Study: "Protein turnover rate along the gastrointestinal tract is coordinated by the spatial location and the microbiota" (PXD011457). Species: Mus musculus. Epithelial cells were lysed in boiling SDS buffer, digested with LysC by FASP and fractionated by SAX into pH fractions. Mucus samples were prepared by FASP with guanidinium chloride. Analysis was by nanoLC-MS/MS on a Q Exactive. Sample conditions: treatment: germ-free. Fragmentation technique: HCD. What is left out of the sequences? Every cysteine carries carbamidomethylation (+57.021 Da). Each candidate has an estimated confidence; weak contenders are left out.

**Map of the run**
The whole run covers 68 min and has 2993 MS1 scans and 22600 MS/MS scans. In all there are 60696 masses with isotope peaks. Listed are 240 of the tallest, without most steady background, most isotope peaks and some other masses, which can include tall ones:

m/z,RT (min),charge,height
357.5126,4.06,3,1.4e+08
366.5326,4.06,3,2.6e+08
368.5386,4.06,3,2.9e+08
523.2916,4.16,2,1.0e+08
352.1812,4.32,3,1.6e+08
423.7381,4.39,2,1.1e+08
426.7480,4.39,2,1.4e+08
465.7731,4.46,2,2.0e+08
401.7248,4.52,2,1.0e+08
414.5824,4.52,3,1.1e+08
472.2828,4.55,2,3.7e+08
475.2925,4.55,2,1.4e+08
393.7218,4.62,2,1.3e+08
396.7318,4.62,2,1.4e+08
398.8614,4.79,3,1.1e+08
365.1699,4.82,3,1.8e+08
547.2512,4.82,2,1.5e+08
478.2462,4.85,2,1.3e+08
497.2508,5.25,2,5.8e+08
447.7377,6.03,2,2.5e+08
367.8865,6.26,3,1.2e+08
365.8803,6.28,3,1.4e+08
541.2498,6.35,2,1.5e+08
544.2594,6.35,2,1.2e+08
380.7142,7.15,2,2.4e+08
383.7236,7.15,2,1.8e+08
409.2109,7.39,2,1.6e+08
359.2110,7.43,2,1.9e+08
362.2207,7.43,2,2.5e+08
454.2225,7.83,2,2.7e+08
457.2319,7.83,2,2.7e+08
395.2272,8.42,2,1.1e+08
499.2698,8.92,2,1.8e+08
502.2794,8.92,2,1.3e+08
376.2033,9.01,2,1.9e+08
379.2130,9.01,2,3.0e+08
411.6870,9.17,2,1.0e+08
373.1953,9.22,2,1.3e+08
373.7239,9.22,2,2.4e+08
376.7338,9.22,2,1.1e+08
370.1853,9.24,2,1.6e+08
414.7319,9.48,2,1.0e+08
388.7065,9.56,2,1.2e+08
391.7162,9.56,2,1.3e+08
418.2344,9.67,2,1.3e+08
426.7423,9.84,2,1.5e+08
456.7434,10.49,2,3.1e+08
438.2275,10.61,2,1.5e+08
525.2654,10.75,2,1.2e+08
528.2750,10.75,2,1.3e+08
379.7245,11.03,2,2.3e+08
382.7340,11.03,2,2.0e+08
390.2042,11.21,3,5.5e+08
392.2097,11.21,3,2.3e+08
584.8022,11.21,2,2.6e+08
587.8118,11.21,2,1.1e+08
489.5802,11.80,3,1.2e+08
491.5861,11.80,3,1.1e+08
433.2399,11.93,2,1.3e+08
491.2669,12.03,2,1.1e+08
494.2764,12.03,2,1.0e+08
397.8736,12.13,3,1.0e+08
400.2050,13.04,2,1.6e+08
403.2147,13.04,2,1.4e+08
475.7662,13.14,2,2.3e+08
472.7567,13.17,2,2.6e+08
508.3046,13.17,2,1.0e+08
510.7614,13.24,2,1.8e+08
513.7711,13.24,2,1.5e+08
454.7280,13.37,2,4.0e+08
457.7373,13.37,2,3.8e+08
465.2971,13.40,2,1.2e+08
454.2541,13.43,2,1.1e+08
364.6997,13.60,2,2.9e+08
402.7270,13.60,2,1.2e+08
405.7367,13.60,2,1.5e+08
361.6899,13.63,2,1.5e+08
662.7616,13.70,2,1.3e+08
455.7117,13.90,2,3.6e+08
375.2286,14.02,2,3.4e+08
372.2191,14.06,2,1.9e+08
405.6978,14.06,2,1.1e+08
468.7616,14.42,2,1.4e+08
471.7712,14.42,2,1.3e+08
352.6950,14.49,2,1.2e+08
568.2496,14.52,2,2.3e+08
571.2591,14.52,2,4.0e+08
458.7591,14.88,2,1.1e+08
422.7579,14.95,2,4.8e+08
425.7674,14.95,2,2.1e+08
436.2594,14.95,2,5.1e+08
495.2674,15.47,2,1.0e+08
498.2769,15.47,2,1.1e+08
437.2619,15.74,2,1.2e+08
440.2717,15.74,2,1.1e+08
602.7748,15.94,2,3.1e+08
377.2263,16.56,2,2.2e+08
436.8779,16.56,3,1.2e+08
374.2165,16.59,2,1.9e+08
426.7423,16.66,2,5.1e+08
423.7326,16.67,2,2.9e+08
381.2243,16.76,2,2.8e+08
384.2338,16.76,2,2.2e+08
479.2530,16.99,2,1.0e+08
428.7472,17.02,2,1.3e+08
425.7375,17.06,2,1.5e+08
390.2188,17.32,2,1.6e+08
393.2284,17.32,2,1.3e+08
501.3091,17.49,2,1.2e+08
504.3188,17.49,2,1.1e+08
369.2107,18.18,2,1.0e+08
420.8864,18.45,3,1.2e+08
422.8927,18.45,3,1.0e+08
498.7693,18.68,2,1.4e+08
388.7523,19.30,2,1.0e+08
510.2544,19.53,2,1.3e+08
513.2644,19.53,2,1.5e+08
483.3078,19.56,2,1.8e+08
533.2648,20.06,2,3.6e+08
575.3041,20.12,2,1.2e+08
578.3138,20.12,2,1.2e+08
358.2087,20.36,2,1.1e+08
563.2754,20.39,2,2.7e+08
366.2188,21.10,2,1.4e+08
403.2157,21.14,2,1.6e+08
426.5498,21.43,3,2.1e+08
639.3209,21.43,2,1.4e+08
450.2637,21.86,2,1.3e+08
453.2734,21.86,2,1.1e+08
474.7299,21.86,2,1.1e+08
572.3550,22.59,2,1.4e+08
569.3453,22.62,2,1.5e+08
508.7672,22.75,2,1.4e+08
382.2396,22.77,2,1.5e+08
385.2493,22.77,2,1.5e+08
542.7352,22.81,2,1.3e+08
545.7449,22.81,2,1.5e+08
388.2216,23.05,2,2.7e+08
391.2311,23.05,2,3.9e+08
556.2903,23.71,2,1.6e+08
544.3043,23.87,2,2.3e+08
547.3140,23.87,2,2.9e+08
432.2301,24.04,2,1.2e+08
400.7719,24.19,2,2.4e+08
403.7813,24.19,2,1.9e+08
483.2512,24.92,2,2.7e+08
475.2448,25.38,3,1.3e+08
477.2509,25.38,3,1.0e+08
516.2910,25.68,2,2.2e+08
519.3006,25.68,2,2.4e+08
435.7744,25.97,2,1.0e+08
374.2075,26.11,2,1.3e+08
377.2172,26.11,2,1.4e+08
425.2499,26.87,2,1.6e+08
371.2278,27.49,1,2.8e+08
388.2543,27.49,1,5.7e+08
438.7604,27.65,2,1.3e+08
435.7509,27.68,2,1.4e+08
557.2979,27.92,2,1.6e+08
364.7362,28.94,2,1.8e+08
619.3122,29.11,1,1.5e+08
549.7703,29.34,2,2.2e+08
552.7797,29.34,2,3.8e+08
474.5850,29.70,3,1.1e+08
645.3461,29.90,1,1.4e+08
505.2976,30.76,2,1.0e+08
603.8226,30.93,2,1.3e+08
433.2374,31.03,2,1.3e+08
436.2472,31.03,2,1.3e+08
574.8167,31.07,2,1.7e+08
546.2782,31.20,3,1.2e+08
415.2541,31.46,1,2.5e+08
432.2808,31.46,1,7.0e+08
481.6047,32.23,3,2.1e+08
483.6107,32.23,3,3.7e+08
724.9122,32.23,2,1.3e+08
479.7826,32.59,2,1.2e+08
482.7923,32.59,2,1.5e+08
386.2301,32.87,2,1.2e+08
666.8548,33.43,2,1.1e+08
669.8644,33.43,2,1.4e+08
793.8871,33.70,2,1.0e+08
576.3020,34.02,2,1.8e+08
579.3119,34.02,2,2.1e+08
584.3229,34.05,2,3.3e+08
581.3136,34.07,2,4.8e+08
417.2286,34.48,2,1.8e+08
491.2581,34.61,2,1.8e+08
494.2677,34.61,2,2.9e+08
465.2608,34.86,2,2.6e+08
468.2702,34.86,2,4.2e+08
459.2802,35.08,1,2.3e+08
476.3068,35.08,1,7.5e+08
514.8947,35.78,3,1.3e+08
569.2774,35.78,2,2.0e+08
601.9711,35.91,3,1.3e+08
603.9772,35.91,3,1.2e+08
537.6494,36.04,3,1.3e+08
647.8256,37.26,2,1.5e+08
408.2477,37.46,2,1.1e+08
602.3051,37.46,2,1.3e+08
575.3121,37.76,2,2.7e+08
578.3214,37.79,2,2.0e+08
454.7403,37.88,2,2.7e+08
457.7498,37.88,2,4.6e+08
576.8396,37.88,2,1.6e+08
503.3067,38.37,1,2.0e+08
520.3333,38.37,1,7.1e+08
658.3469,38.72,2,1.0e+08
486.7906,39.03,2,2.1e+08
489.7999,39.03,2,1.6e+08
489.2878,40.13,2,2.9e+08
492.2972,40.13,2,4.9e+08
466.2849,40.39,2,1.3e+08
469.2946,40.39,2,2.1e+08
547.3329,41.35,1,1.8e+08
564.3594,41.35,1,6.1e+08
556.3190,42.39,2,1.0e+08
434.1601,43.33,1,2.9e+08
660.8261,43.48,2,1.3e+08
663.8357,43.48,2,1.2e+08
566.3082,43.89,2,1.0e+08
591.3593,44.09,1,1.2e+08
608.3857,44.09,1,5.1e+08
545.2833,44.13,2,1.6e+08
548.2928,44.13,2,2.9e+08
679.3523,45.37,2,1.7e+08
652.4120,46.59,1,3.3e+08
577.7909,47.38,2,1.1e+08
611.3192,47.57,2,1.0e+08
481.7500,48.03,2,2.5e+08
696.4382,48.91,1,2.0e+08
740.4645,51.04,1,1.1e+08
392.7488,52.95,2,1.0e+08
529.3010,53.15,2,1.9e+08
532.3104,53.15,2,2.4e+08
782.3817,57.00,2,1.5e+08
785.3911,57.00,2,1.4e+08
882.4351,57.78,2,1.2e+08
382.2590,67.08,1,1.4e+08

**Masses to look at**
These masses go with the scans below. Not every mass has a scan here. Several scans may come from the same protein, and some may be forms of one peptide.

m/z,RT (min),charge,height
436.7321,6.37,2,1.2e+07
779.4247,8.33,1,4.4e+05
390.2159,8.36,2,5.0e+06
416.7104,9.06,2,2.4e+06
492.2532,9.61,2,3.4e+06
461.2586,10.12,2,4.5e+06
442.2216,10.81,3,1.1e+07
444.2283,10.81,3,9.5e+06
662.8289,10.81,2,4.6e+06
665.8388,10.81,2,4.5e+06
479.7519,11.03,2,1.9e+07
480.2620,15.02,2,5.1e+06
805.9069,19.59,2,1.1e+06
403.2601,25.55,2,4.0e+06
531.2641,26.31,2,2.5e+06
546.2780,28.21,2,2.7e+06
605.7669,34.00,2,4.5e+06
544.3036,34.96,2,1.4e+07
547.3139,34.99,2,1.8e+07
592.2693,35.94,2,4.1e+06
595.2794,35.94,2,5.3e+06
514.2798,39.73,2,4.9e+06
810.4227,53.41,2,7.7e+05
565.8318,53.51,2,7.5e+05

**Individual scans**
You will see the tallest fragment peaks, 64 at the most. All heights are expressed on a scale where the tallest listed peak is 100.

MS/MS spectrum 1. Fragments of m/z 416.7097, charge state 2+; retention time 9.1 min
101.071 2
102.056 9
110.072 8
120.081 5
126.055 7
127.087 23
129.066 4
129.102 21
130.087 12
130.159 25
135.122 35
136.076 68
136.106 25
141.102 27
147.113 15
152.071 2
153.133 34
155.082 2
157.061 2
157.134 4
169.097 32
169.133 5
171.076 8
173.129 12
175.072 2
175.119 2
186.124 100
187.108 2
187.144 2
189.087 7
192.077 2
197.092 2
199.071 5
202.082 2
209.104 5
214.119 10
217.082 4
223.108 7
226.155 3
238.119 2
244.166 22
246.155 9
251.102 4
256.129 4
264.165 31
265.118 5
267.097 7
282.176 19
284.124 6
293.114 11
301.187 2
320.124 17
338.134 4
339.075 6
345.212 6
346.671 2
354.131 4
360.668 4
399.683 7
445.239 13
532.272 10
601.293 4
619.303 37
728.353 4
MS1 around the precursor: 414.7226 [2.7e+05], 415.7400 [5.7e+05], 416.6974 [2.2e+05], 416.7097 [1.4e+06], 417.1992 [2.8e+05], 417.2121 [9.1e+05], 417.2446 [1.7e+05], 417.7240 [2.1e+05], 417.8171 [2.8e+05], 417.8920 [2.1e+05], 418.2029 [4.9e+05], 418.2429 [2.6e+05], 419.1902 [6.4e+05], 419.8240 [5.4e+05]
Hits:
#1 NVSSYEK[Label:13C(6)] 99%
Source protein: Protein kinase C and casein kinase substrate in neurons protein 2 (Pacsin2, Q9WVE8)
Assignments: y1 153.133; y2 282.176; y3 445.239; y4 532.272; y5 619.303; b2 214.119; y1-18 135.122; y1-17 136.106; y2-18 264.165; y5-18 601.293; b2-17 197.092; b3-17 284.124; a2 186.124; SS-18 internal 157.061; VS-18 internal 169.097; SS internal 175.072; VS internal 187.108; SY-28 internal 223.108; SY internal 251.102; YE-28 internal 265.118; YE internal 293.114; SSY-18 internal 320.124; SSY internal 338.134; immonium E 102.056; immonium Y 136.076

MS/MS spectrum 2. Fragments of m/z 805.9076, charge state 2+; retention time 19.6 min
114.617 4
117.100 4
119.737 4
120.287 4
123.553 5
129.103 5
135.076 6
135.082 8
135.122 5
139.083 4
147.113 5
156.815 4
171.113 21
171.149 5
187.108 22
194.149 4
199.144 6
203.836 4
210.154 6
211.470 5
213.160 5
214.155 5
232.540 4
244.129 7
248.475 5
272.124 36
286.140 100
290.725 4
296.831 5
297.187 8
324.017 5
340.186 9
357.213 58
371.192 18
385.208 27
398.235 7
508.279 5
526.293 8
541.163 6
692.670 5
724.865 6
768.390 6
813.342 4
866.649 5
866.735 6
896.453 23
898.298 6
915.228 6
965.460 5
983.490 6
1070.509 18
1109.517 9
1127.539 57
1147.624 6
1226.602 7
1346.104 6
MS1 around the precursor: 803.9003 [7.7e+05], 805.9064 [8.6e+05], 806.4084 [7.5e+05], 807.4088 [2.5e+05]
Hits:
#1 IGDVVGSSGANQQTSGK[Label:13C(6)] 99%
Source protein: Phospholipase A-2-activating protein (Plaa, P27612)
Assignments: y2 210.154; y3 297.187; y4 398.235; y5 526.293; y7 768.390; y9 896.453; y10 983.490; y11 1070.509; y12 1127.539; y13 1226.602; b2 171.113; b3 286.140; b4 385.208; y1-18 135.122; y5-18 508.279; a4 357.213; VV-28 internal 171.149; VV internal 199.144; VGS internal 244.129; GDV internal 272.124; GDVV internal 371.192

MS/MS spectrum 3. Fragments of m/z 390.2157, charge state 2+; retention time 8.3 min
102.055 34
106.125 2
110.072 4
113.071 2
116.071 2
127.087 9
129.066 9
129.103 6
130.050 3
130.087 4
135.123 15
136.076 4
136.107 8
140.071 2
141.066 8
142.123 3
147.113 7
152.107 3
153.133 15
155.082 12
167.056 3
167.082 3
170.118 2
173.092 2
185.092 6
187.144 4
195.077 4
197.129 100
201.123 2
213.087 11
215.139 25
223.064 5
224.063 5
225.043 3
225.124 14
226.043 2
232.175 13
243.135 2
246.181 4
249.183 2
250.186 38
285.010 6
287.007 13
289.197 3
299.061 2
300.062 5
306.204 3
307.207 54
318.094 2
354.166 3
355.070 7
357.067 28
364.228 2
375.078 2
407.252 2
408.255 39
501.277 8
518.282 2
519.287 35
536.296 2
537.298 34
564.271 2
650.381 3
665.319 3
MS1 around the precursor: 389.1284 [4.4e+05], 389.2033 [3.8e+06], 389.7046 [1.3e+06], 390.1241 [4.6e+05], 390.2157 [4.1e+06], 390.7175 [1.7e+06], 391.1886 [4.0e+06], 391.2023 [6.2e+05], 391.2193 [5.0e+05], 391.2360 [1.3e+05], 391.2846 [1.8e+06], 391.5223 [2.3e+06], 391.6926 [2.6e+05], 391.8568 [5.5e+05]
Hits:
#1 ELETGPK[Label:13C(6)] 99%
Source protein: Src substrate cortactin (Cttn, Q60598)
Assignments: y1 153.133; y2 250.186; y3 307.207; y4 408.255; y5 537.298; y6 650.381; b2 243.135; y1-18 135.123; y1-17 136.107; y2-18 232.175; y3-18 289.197; y5-18 519.287; b2-18 225.124; b3-18 354.166; a1 102.055; a2 215.139; GP-28 internal 127.087; GP internal 155.082

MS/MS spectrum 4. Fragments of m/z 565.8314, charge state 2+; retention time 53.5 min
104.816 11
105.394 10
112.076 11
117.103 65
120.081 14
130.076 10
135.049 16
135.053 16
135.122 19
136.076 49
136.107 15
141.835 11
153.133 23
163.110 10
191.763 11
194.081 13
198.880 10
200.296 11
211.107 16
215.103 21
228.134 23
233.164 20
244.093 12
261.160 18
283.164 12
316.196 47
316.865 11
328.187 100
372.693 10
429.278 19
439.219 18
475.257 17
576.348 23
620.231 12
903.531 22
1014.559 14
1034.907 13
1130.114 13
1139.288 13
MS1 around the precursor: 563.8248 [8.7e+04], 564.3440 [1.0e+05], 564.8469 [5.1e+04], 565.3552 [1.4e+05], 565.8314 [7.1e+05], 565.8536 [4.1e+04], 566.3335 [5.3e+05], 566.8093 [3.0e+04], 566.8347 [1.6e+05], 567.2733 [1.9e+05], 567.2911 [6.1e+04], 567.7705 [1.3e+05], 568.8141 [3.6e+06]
Hits:
#1 VQDVLFLYK[Label:13C(6)] 99%
Source protein: Protein FAM234A (Fam234a, Q8C0Z1)
Assignments: y1 153.133; y2 316.196; y3 429.278; y4 576.348; y7 903.531; b2 228.134; y1-18 135.122; y1-17 136.107; y8-17 1014.559; b2-17 211.107; DVL internal 328.187; DVLF internal 475.257; immonium F 120.081; immonium Y 136.076

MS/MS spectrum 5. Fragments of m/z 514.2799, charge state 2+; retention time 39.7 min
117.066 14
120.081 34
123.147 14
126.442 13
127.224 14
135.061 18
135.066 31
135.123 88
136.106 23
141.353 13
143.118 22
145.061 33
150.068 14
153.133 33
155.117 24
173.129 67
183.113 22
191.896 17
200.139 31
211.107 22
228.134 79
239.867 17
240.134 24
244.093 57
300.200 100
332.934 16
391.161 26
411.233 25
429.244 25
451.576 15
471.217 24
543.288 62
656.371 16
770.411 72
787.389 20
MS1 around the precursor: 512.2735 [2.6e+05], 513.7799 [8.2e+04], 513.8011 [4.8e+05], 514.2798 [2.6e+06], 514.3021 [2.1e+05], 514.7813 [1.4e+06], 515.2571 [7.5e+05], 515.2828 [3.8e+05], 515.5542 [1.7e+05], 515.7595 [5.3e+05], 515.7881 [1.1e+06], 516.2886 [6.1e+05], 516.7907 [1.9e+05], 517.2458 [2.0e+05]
Hits:
#1 GSLNINEFK[Label:13C(6)] 99%
Source protein: Protein S100-A13 (S100a13, P97352)
Assignments: y1 153.133; y2 300.200; y3 429.244; y4 543.288; y5 656.371; y6 770.411; b2 145.061; y1-18 135.123; y1-17 136.106; y3-18 411.233; b3-18 240.134; a2 117.066; LN-28 internal 200.139; LN internal 228.134; NE internal 244.093; NEF internal 391.161; NINE internal 471.217; immonium F 120.081

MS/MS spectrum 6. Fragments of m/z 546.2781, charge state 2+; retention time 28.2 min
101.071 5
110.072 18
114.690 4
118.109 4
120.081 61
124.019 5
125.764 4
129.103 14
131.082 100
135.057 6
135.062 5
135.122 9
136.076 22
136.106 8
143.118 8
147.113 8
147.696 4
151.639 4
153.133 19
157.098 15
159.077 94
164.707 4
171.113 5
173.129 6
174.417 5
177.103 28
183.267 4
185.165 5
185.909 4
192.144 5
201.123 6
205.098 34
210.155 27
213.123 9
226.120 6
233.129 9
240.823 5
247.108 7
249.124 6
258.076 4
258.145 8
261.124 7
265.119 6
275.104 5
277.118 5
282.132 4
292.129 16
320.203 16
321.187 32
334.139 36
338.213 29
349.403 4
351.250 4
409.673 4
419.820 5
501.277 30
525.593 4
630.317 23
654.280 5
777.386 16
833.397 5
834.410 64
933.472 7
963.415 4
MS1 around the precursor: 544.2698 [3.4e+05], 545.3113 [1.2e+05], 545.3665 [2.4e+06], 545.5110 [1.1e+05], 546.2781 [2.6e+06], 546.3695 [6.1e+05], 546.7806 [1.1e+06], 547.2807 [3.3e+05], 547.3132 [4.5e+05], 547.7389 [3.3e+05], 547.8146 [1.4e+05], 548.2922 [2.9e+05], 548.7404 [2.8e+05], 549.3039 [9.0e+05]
Hits:
#1 SAVGFEYQGK[Label:13C(6)] 99%
Source protein: Src substrate cortactin (Cttn, Q60598)
Assignments: y1 153.133; y2 210.155; y3 338.213; y4 501.277; y5 630.317; y6 777.386; y7 834.410; y8 933.472; b2 159.077; b3 258.145; y1-18 135.122; y1-17 136.106; y2-18 192.144; y3-18 320.203; y3-17 321.187; a2 131.082; VG-28 internal 129.103; AV-28 internal 143.118; VG internal 157.098; AV internal 171.113; GF-28 internal 177.103; GF internal 205.098; FE-28 internal 249.124; FE internal 277.118; YQ internal 292.129; GFE internal 334.139; immonium Q 101.071; immonium F 120.081; immonium Y 136.076

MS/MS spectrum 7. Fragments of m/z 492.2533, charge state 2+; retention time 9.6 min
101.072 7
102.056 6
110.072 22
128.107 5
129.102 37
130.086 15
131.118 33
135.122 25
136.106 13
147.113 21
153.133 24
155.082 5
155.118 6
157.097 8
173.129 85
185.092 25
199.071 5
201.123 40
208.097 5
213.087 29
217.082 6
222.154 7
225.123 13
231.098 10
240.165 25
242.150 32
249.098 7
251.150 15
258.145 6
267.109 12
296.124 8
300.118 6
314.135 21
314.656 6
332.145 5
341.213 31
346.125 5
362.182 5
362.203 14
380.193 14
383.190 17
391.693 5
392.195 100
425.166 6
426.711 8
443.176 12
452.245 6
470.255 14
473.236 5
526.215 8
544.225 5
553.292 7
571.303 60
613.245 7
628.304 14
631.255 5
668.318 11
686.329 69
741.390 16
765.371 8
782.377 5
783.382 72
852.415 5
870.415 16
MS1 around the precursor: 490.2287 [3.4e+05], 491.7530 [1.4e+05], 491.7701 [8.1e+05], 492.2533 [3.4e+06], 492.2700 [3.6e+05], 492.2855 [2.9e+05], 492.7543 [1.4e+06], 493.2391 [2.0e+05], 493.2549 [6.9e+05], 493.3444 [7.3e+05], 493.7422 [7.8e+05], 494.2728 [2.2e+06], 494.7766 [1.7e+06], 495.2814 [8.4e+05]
Hits:
#1 ISPDTETSK[Label:13C(6)] 99%
Source protein: Trans-Golgi network integral membrane protein 1 (Tgoln1, Q62313)
Assignments: y1 153.133; y2 240.165; y3 341.213; y4 470.255; y5 571.303; y6 686.329; y7 783.382; y7^2+ 392.195; y8 870.415; b2 201.123; y1-18 135.122; y1-17 136.106; y2-18 222.154; y4-18 452.245; y5-18 553.292; y6-18 668.318; y7-18 765.371; y7-18^2+ 383.190; a2 173.129; SP-28 internal 157.097; SP internal 185.092; DT-18 internal 199.071; PD internal 213.087; DT internal 217.082; TE internal 231.098; PDT-18 internal 296.124; SPD internal 300.118; PDT internal 314.135; TET internal 332.145; DTE internal 346.125; PDTE internal 443.176; PDTET internal 544.225; PDTETS internal 631.255; immonium E 102.056

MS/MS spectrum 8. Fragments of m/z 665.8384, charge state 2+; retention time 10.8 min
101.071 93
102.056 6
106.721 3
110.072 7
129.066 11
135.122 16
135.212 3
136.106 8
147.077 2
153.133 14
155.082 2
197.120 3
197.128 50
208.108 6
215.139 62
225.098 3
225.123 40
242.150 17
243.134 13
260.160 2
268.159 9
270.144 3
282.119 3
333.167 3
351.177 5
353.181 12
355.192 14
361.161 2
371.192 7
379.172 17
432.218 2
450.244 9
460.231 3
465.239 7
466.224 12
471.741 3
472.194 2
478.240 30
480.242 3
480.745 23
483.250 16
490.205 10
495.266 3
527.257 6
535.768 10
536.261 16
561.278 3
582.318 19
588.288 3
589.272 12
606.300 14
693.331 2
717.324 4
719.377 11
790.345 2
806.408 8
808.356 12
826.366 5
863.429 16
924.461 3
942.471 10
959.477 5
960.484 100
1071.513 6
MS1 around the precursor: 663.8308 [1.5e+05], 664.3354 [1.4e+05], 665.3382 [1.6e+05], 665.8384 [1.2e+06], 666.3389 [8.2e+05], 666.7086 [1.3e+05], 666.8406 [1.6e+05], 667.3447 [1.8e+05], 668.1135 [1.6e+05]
Hits:
#1 ELQPGSHVQSDK[Label:13C(6)] 99%
Source protein: Choline dehydrogenase, mitochondrial (Chdh, Q8BJ64)
Assignments: y1 153.133; y2 268.159; y3 355.192; y4 483.250; y5 582.318; y6 719.377; y7 806.408; y8 863.429; y8^2+ 432.218; y9 960.484; y9^2+ 480.745; b2 243.134; b3 371.192; y1-18 135.122; y1-17 136.106; y4-18 465.239; y4-17 466.224; y9-18 942.471; y9-18^2+ 471.741; y10-17 1071.513; y10-18^2+ 535.768; y10-17^2+ 536.261; b2-18 225.123; b3-18 353.181; a1 102.056; a2 215.139; PG internal 155.082; SH internal 225.098; LQ internal 242.150; GSH internal 282.119; PGSH internal 379.172; PGSHV internal 478.240; PGSHVQ internal 606.300; immonium Q 101.071; immonium H 110.072

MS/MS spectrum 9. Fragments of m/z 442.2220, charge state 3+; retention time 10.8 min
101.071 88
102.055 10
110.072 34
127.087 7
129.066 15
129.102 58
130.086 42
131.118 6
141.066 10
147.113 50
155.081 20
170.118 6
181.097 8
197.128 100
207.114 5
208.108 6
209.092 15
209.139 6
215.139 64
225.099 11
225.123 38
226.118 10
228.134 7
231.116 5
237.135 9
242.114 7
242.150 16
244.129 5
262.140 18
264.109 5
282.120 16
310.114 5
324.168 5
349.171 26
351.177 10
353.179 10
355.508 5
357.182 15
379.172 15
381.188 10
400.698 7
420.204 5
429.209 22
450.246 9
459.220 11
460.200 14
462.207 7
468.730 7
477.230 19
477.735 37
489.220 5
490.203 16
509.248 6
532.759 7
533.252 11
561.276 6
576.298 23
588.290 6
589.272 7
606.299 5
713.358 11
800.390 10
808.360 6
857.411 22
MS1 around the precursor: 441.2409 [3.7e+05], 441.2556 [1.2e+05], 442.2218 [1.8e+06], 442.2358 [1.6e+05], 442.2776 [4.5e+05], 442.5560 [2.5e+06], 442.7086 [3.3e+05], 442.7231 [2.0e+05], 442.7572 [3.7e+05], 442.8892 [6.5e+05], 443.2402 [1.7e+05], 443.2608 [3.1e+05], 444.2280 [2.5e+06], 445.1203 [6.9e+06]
Compared with scan 8, this peptide measures about 6.02 Da lighter. Moved by the same mass: scan 8's y1 to 147.113, y2 to 262.140, y3 to 349.171, y4 to 477.230, y5 to 576.298.
Hits:
#1 ELQPGSHVQSDK 99%
Source protein: Choline dehydrogenase, mitochondrial (Chdh, Q8BJ64)
Assignments: y1 147.113; y2 262.140; y3 349.171; y4 477.230; y5 576.298; y6 713.358; y6^2+ 357.182; y7 800.390; y7^2+ 400.698; y8 857.411; y8^2+ 429.209; y9^2+ 477.735; y1-18 129.102; y1-17 130.086; y2-18 244.129; y4-18 459.220; y4-17 460.200; y8-18^2+ 420.204; y9-18^2+ 468.730; y10-18^2+ 532.759; y10-17^2+ 533.252; b2-18 225.123; b3-18 353.179; a1 102.055; a2 215.139; PG-28 internal 127.087; PG internal 155.081; HV-28 internal 209.139; SH internal 225.099; QP internal 226.118; VQ internal 228.134; HV internal 237.135; PGS internal 242.114; LQ internal 242.150; GSH-18 internal 264.109; GSH internal 282.120; SHV internal 324.168; PGSH internal 379.172; GSHV internal 381.188; PGSHVQ internal 606.299; immonium Q 101.071; immonium H 110.072

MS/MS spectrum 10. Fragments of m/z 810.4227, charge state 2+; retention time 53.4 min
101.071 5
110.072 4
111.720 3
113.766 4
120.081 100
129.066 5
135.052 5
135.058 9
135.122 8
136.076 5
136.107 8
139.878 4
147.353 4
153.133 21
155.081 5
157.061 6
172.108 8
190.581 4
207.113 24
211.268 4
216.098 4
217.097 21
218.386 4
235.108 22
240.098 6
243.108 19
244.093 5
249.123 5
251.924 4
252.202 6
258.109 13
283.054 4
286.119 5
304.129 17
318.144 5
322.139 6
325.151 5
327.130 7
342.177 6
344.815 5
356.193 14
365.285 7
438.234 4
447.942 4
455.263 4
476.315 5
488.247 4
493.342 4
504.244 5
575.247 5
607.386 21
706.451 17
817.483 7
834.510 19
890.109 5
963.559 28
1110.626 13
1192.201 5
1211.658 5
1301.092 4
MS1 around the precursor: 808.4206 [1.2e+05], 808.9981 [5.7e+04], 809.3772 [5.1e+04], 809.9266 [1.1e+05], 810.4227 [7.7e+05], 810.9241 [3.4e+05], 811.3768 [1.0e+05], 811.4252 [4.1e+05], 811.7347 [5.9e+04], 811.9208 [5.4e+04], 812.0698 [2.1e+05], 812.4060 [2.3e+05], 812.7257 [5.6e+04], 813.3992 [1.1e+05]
Hits:
#1 FSSSTFEQVNQLVK[Label:13C(6)] 99%
Source protein: Vitamin D-binding protein (Gc, P21614)
Assignments: y1 153.133; y2 252.202; y3 365.285; y4 493.342; y5 607.386; y6 706.451; y7 834.510; y8 963.559; y9 1110.626; y10 1211.658; b2 235.108; b3 322.139; y1-18 135.122; y1-17 136.107; y4-17 476.315; y7-17 817.483; b2-18 217.097; b3-18 304.129; a2 207.113; EQ-18 internal 240.098; NQ internal 243.108; TF internal 249.123; EQ internal 258.109; QVN internal 342.177; NQL internal 356.193; VNQL internal 455.263; FEQV internal 504.244; immonium Q 101.071; immonium F 120.081

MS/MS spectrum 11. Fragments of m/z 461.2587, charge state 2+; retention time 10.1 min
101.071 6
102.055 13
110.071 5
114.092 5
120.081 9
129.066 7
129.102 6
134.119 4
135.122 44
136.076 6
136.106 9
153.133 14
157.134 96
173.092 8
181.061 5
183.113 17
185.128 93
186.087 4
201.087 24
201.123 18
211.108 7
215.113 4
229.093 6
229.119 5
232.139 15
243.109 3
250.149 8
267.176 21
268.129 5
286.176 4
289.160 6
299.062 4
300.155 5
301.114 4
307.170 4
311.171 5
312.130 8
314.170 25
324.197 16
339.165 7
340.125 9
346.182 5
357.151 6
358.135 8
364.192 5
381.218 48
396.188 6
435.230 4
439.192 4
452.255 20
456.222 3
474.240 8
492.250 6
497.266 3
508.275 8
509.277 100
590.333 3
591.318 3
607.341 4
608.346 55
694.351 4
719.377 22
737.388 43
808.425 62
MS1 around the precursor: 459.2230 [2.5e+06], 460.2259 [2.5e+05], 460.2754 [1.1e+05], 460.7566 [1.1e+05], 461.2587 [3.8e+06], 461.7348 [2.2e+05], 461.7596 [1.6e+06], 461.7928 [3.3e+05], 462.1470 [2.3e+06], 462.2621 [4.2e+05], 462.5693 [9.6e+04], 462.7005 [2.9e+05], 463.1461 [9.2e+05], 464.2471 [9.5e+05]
Hits:
#1 IAEVGAGGNK[Label:13C(6)] 99%
Source protein: Transcriptional activator protein Pur-alpha (Pura, P42669)
Assignments: y1 153.133; y2 267.176; y3 324.197; y4 381.218; y5 452.255; y6 509.277; y7 608.346; y8 737.388; y9 808.425; b2 185.128; b3 314.170; y1-18 135.122; y1-17 136.106; y2-17 250.149; y3-17 307.170; y4-17 364.192; y5-17 435.230; y6-17 492.250; y7-17 591.318; y8-18 719.377; a2 157.134; a3 286.176; GA-28 internal 101.071; GA internal 129.066; AE-28 internal 173.092; GAG internal 186.087; AE internal 201.087; EV-28 internal 201.123; EV-18 internal 211.108; GGN internal 229.093; EV internal 229.119; GAGG internal 243.109; AEV internal 300.155; immonium E 102.055

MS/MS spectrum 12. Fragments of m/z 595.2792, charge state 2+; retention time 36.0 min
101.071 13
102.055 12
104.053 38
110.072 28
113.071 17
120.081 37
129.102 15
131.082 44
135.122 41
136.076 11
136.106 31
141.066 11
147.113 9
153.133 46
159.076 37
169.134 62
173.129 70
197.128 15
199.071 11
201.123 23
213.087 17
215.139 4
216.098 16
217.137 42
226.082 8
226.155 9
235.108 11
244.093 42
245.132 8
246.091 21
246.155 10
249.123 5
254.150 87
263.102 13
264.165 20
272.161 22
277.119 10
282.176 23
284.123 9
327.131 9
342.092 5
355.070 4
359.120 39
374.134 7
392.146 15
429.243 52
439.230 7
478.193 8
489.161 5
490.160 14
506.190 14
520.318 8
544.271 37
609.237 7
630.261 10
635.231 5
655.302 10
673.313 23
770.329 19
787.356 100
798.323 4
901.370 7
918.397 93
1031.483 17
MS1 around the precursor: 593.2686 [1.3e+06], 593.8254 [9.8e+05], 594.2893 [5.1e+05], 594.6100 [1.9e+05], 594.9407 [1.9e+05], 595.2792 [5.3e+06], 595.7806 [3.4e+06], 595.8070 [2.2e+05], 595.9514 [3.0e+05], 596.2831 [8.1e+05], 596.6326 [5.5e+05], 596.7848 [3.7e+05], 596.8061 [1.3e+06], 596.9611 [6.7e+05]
Hits:
#1 ASLMNEDFEK[Label:13C(6)] 99%
Source protein: Protein kinase C and casein kinase substrate in neurons protein 2 (Pacsin2, Q9WVE8)
Assignments: y1 153.133; y2 282.176; y3 429.243; y4 544.271; y5 673.313; y6 787.356; y7 918.397; y8 1031.483; b2 159.076; b3 272.161; y1-18 135.122; y1-17 136.106; y2-18 264.165; y5-18 655.302; y6-17 770.329; y7-17 901.370; b2-18 141.066; b3-18 254.150; a2 131.082; SL-28 internal 173.129; SL internal 201.123; NE-28 internal 216.098; LM-28 internal 217.137; NE-18 internal 226.082; DF-28 internal 235.108; NE internal 244.093; LM internal 245.132; MN internal 246.091; FE-28 internal 249.123; DF internal 263.102; FE internal 277.119; NED internal 359.120; EDF-18 internal 374.134; EDF internal 392.146; MNED internal 490.160; NEDF internal 506.190; immonium E 102.055; immonium M 104.053; immonium F 120.081

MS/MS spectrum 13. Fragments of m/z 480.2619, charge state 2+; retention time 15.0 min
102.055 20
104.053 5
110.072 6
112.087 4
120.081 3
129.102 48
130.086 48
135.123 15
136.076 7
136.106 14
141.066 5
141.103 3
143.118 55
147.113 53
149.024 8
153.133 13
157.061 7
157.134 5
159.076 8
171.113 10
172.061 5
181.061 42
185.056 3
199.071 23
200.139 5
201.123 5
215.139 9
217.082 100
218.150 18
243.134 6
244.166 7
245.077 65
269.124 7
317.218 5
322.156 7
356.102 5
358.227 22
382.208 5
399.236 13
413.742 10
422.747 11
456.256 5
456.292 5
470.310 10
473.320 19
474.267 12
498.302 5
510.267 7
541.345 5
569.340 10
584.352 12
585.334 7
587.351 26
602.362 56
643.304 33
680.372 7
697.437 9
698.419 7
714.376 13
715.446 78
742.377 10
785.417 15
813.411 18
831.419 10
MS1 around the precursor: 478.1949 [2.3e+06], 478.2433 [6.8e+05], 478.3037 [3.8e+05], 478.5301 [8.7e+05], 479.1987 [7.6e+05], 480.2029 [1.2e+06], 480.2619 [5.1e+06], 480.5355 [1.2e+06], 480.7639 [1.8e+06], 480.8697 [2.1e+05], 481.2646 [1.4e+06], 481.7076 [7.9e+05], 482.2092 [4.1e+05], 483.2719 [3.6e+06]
Hits:
#1 DELERVAK 99%
Source protein: Small ribosomal subunit protein uS7 (Rps5, P97461)
Assignments: y1 147.113; y2 218.150; y3 317.218; y4 473.320; y5 602.362; y6 715.446; y6^2+ 358.227; y7^2+ 422.747; b2 245.077; b5 643.304; b5^2+ 322.156; b6 742.377; b7 813.411; y1-18 129.102; y1-17 130.086; y2-18 200.139; y2-17 201.123; y4-17 456.292; y5-18 584.352; y5-17 585.334; y6-18 697.437; y6-17 698.419; y7-18^2+ 413.742; a2 217.082; a6 714.376; a7 785.417; VA-28 internal 143.118; VA internal 171.113; EL-28 internal 215.139; EL internal 243.134; LER internal 399.236; ERVA internal 456.256; LERV internal 498.302; immonium E 102.055; immonium R-17 112.087

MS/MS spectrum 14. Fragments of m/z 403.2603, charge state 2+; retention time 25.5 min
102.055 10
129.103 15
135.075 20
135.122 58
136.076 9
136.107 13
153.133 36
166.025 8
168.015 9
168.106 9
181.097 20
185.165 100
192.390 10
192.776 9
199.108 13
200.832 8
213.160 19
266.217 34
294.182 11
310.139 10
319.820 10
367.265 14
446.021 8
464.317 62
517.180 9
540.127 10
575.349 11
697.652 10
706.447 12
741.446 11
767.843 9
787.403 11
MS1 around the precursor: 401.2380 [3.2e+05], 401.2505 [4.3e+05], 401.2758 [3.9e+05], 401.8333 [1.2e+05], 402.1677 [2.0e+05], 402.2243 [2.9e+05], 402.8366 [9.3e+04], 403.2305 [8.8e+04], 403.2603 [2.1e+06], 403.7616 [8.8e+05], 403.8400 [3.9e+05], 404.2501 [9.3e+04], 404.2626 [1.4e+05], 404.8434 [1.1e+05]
Hits:
#1 VLEPTLK[Label:13C(6)] 99%
Source protein: Vitamin D-binding protein (Gc, P21614)
Assignments: y1 153.133; y2 266.217; y3 367.265; y4 464.317; y6 706.447; b2 213.160; y1-18 135.122; y1-17 136.107; y5-18 575.349; a2 185.165; PT-18 internal 181.097; PT internal 199.108; immonium E 102.055

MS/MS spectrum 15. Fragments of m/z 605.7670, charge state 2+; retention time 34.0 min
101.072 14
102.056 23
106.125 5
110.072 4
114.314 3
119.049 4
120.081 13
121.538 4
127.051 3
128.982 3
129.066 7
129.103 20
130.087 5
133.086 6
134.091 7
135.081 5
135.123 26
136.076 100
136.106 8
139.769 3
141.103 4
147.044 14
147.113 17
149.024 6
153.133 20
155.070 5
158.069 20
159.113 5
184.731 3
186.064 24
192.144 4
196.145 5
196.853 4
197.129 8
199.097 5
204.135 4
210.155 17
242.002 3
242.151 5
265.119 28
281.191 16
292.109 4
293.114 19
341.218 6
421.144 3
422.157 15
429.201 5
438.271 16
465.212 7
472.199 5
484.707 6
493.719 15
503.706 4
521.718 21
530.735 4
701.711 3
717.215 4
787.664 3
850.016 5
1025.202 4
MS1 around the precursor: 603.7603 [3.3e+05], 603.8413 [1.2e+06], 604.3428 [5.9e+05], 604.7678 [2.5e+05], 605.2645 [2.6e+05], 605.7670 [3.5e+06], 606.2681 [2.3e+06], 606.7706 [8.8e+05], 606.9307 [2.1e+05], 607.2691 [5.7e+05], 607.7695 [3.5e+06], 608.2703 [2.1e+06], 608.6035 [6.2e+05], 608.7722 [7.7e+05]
Hits: no peptide assigned

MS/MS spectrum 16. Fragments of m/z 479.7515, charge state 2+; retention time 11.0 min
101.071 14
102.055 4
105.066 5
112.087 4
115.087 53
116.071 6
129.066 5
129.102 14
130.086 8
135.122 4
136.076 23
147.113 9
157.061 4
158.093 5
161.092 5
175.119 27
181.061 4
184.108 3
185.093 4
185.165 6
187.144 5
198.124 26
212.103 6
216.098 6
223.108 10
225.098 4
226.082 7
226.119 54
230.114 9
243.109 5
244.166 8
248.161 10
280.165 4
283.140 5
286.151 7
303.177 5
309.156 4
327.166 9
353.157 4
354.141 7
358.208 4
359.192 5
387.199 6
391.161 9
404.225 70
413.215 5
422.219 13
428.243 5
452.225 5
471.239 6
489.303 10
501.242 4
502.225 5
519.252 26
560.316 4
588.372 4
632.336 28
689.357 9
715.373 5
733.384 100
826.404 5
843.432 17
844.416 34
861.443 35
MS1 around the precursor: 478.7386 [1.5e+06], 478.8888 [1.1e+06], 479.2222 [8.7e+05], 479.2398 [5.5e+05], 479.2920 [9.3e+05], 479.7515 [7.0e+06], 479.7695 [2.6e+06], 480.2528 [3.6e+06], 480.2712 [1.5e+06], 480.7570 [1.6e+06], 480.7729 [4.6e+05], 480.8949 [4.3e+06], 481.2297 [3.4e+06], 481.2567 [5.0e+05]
Hits:
#1 PQTLDTQR 99%
Source protein: Choline dehydrogenase, mitochondrial (Chdh, Q8BJ64)
Assignments: y1 175.119; y2 303.177; y3 404.225; y4 519.252; y5 632.336; y6 733.384; y7 861.443; b2 226.119; b3 327.166; y1-17 158.093; y2-17 286.151; y3-17 387.199; y4-18 501.242; y4-17 502.225; y6-18 715.373; y7-18 843.432; y7-17 844.416; y7-18^2+ 422.219; b3-18 309.156; a2 198.124; prec-17^2+ 471.239; QT-18 internal 212.103; QT internal 230.114; immonium Q 101.071; immonium R-17 112.087

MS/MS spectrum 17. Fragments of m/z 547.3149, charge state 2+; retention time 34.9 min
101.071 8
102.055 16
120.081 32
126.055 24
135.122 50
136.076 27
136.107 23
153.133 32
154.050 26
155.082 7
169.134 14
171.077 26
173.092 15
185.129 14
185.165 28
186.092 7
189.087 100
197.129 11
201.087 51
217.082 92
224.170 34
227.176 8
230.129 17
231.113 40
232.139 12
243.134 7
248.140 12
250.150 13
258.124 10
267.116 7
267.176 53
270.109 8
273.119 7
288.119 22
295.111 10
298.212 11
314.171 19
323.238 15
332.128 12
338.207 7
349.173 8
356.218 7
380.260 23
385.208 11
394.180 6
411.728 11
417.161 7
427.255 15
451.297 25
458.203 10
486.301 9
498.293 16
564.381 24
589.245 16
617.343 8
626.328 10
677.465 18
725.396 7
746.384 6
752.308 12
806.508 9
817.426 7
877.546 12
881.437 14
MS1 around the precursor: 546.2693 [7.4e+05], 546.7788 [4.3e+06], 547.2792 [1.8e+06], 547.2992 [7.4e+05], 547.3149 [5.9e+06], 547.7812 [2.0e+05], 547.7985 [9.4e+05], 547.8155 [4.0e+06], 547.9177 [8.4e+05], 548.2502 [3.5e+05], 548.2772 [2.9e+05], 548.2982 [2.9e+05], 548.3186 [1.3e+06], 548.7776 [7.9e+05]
Hits:
#1 SEAEILAINK[Label:13C(6)] 99%
Source protein: Acylcarnitine hydrolase (Ces2c, Q91WG0)
Assignments: y1 153.133; y2 267.176; y3 380.260; y4 451.297; y5 564.381; y6 677.465; y7 806.508; y8 877.546; b2 217.082; b3 288.119; b4 417.161; y1-18 135.122; y1-17 136.107; y2-17 250.150; b3-18 270.109; a2 189.087; ILA internal 298.212; AEI internal 314.171; EIL-18 internal 338.207; EIL internal 356.218; AEIL internal 427.255; immonium E 102.055

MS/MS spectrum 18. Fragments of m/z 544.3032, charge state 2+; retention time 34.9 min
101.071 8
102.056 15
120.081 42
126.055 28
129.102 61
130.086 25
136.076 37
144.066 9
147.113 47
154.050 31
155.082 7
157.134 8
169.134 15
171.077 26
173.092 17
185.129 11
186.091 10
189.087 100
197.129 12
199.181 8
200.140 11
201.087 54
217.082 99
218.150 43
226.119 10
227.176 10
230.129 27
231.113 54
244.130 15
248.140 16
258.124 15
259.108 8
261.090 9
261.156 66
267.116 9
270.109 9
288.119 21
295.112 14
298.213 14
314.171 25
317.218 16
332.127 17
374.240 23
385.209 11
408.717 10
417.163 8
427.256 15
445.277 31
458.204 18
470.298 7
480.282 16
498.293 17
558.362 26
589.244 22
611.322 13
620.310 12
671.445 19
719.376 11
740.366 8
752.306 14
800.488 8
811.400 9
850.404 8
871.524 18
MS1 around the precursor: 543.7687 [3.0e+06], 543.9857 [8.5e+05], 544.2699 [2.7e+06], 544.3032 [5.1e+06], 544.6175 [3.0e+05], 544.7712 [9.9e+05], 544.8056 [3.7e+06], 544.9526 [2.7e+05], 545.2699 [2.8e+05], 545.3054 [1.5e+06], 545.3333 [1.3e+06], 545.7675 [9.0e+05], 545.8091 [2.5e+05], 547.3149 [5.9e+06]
Compared with scan 17, the neutral mass is about 6.02 Da lighter. Recurring here: that scan's b2, b3 and b4. Shifted by that mass: that scan's y1 to 147.113, y2 to 261.156, y3 to 374.240, y4 to 445.277, y5 to 558.362.
Hits:
#1 SEAEILAINK 99%
Source protein: Acylcarnitine hydrolase (Ces2c, Q91WG0)
Assignments: y1 147.113; y2 261.156; y3 374.240; y4 445.277; y5 558.362; y6 671.445; y7 800.488; y8 871.524; b2 217.082; b3 288.119; b4 417.163; y1-18 129.102; y1-17 130.086; y2-17 244.130; b3-18 270.109; a2 189.087; ILA internal 298.213; AEI internal 314.171; AEIL internal 427.256; immonium E 102.056

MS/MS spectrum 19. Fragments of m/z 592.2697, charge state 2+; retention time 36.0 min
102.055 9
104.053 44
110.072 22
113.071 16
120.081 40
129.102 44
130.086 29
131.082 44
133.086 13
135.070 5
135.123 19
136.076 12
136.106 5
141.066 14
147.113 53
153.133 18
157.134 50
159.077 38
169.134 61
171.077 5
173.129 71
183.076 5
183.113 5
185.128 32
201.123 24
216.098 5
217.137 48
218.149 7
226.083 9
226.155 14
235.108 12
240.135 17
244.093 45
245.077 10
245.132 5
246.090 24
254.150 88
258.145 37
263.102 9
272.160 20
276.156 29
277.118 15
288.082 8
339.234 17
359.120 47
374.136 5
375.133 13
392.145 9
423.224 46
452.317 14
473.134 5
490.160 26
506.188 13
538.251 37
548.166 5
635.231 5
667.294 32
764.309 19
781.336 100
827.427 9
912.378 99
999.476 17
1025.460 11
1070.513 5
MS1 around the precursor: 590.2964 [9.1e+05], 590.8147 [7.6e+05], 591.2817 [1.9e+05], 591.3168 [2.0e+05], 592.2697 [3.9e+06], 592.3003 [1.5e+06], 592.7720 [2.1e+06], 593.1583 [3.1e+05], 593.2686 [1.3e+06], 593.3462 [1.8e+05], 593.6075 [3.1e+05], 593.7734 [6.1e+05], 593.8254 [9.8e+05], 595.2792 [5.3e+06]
Relative to scan 12, this peptide measures about 6.02 Da lighter. Shared peaks include that scan's b2 and b3. Moved by the same mass: scan 12's y1 to 147.113, y2 to 276.156, y3 to 423.224, y4 to 538.251, y5 to 667.294.
Hits:
#1 ASLMNEDFEK 99%
Source protein: Protein kinase C and casein kinase substrate in neurons protein 2 (Pacsin2, Q9WVE8)
Assignments: y1 147.113; y2 276.156; y3 423.224; y4 538.251; y5 667.294; y6 781.336; y7 912.378; y8 1025.460; b2 159.077; b3 272.160; y1-18 129.102; y1-17 130.086; y2-18 258.145; y6-17 764.309; b2-18 141.066; b3-18 254.150; a2 131.082; SL-28 internal 173.129; SL-18 internal 183.113; SL internal 201.123; NE-28 internal 216.098; LM-28 internal 217.137; NE-18 internal 226.083; DF-28 internal 235.108; NE internal 244.093; ED internal 245.077; LM internal 245.132; MN internal 246.090; DF internal 263.102; FE internal 277.118; NED internal 359.120; EDF-18 internal 374.136; MNE internal 375.133; EDF internal 392.145; MNED internal 490.160; NEDF internal 506.188; immonium E 102.055; immonium M 104.053; immonium F 120.081

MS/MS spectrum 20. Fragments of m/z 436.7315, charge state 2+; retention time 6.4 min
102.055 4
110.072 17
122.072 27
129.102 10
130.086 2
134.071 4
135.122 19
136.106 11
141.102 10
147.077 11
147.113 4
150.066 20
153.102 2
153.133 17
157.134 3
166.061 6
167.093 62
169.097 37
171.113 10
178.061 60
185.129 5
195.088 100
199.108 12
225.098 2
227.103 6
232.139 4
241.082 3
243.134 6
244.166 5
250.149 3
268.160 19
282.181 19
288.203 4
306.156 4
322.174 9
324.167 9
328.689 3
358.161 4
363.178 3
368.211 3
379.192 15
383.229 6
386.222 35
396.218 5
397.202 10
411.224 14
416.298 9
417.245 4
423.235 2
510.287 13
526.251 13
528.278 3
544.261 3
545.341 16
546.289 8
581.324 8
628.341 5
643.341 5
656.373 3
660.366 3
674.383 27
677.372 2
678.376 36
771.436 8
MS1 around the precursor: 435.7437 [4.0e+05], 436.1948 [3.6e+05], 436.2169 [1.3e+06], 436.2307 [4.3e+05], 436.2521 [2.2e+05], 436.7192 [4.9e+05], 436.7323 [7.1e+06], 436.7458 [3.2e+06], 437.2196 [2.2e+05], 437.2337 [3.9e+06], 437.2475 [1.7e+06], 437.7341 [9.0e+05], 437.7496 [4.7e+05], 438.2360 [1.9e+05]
Hits:
#1 GHPALEDK[Label:13C(6)] 99%
Source protein: Choline dehydrogenase, mitochondrial (Chdh, Q8BJ64)
Assignments: y1 153.133; y2 268.160; y3 397.202; y4 510.287; y5 581.324; y6 678.376; b2 195.088; b4 363.178; y1-18 135.122; y1-17 136.106; y2-18 250.149; y3-18 379.192; y6-18 660.366; a2 167.093; PAL internal 282.181; HPA internal 306.156; LED internal 358.161; PALE internal 411.224; PALED internal 526.251; immonium E 102.055; immonium H 110.072

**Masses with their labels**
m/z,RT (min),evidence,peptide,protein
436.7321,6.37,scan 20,GHPALEDK[Label:13C(6)],Chdh
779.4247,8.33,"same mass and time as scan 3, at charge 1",ELETGPK[Label:13C(6)],Cttn
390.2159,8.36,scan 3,ELETGPK[Label:13C(6)],Cttn
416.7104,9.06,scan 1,NVSSYEK[Label:13C(6)],Pacsin2
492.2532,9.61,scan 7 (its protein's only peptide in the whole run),ISPDTETSK[Label:13C(6)],Tgoln1 (rests on one peptide)
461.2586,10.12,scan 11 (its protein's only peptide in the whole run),IAEVGAGGNK[Label:13C(6)],Pura (rests on one peptide)
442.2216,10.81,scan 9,ELQPGSHVQSDK,Chdh
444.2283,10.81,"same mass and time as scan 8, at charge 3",ELQPGSHVQSDK[Label:13C(6)],Chdh
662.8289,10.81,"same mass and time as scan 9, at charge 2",ELQPGSHVQSDK,Chdh
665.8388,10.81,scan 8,ELQPGSHVQSDK[Label:13C(6)],Chdh
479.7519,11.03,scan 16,PQTLDTQR,Chdh
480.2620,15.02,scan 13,DELERVAK,Rps5
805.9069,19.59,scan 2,IGDVVGSSGANQQTSGK[Label:13C(6)],Plaa
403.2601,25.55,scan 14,VLEPTLK[Label:13C(6)],Gc
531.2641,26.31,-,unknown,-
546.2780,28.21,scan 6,SAVGFEYQGK[Label:13C(6)],Cttn
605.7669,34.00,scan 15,unknown,-
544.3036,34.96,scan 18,SEAEILAINK,Ces2c
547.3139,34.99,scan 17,SEAEILAINK[Label:13C(6)],Ces2c
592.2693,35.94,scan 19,ASLMNEDFEK,Pacsin2
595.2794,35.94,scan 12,ASLMNEDFEK[Label:13C(6)],Pacsin2
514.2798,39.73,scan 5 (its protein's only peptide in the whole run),GSLNINEFK[Label:13C(6)],S100a13 (rests on one peptide)
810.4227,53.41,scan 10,FSSSTFEQVNQLVK[Label:13C(6)],Gc
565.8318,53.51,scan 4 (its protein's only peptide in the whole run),VQDVLFLYK[Label:13C(6)],Fam234a (rests on one peptide)

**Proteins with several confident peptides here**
- Scans 1, 12 and 19: 2 peptides of Protein kinase C and casein kinase substrate in neurons protein 2 (Pacsin2, Q9WVE8). These scans cover residues 102-111 and 384-390 of its 486 residues.
- Scans 3 and 6: 2 peptides of Src substrate cortactin (Cttn, Q60598). These scans cover residues 73-79 and 135-144 of its 546 residues.
- Scans 8, 9, 16 and 20: 3 peptides of Choline dehydrogenase, mitochondrial (Chdh, Q8BJ64). These scans cover residues 487-498, 575-582 and 589-596 of its 596 residues.
- Scans 10 and 14: 2 peptides of Vitamin D-binding protein (Gc, P21614). These scans cover residues 52-65 and 364-370 of its 476 residues.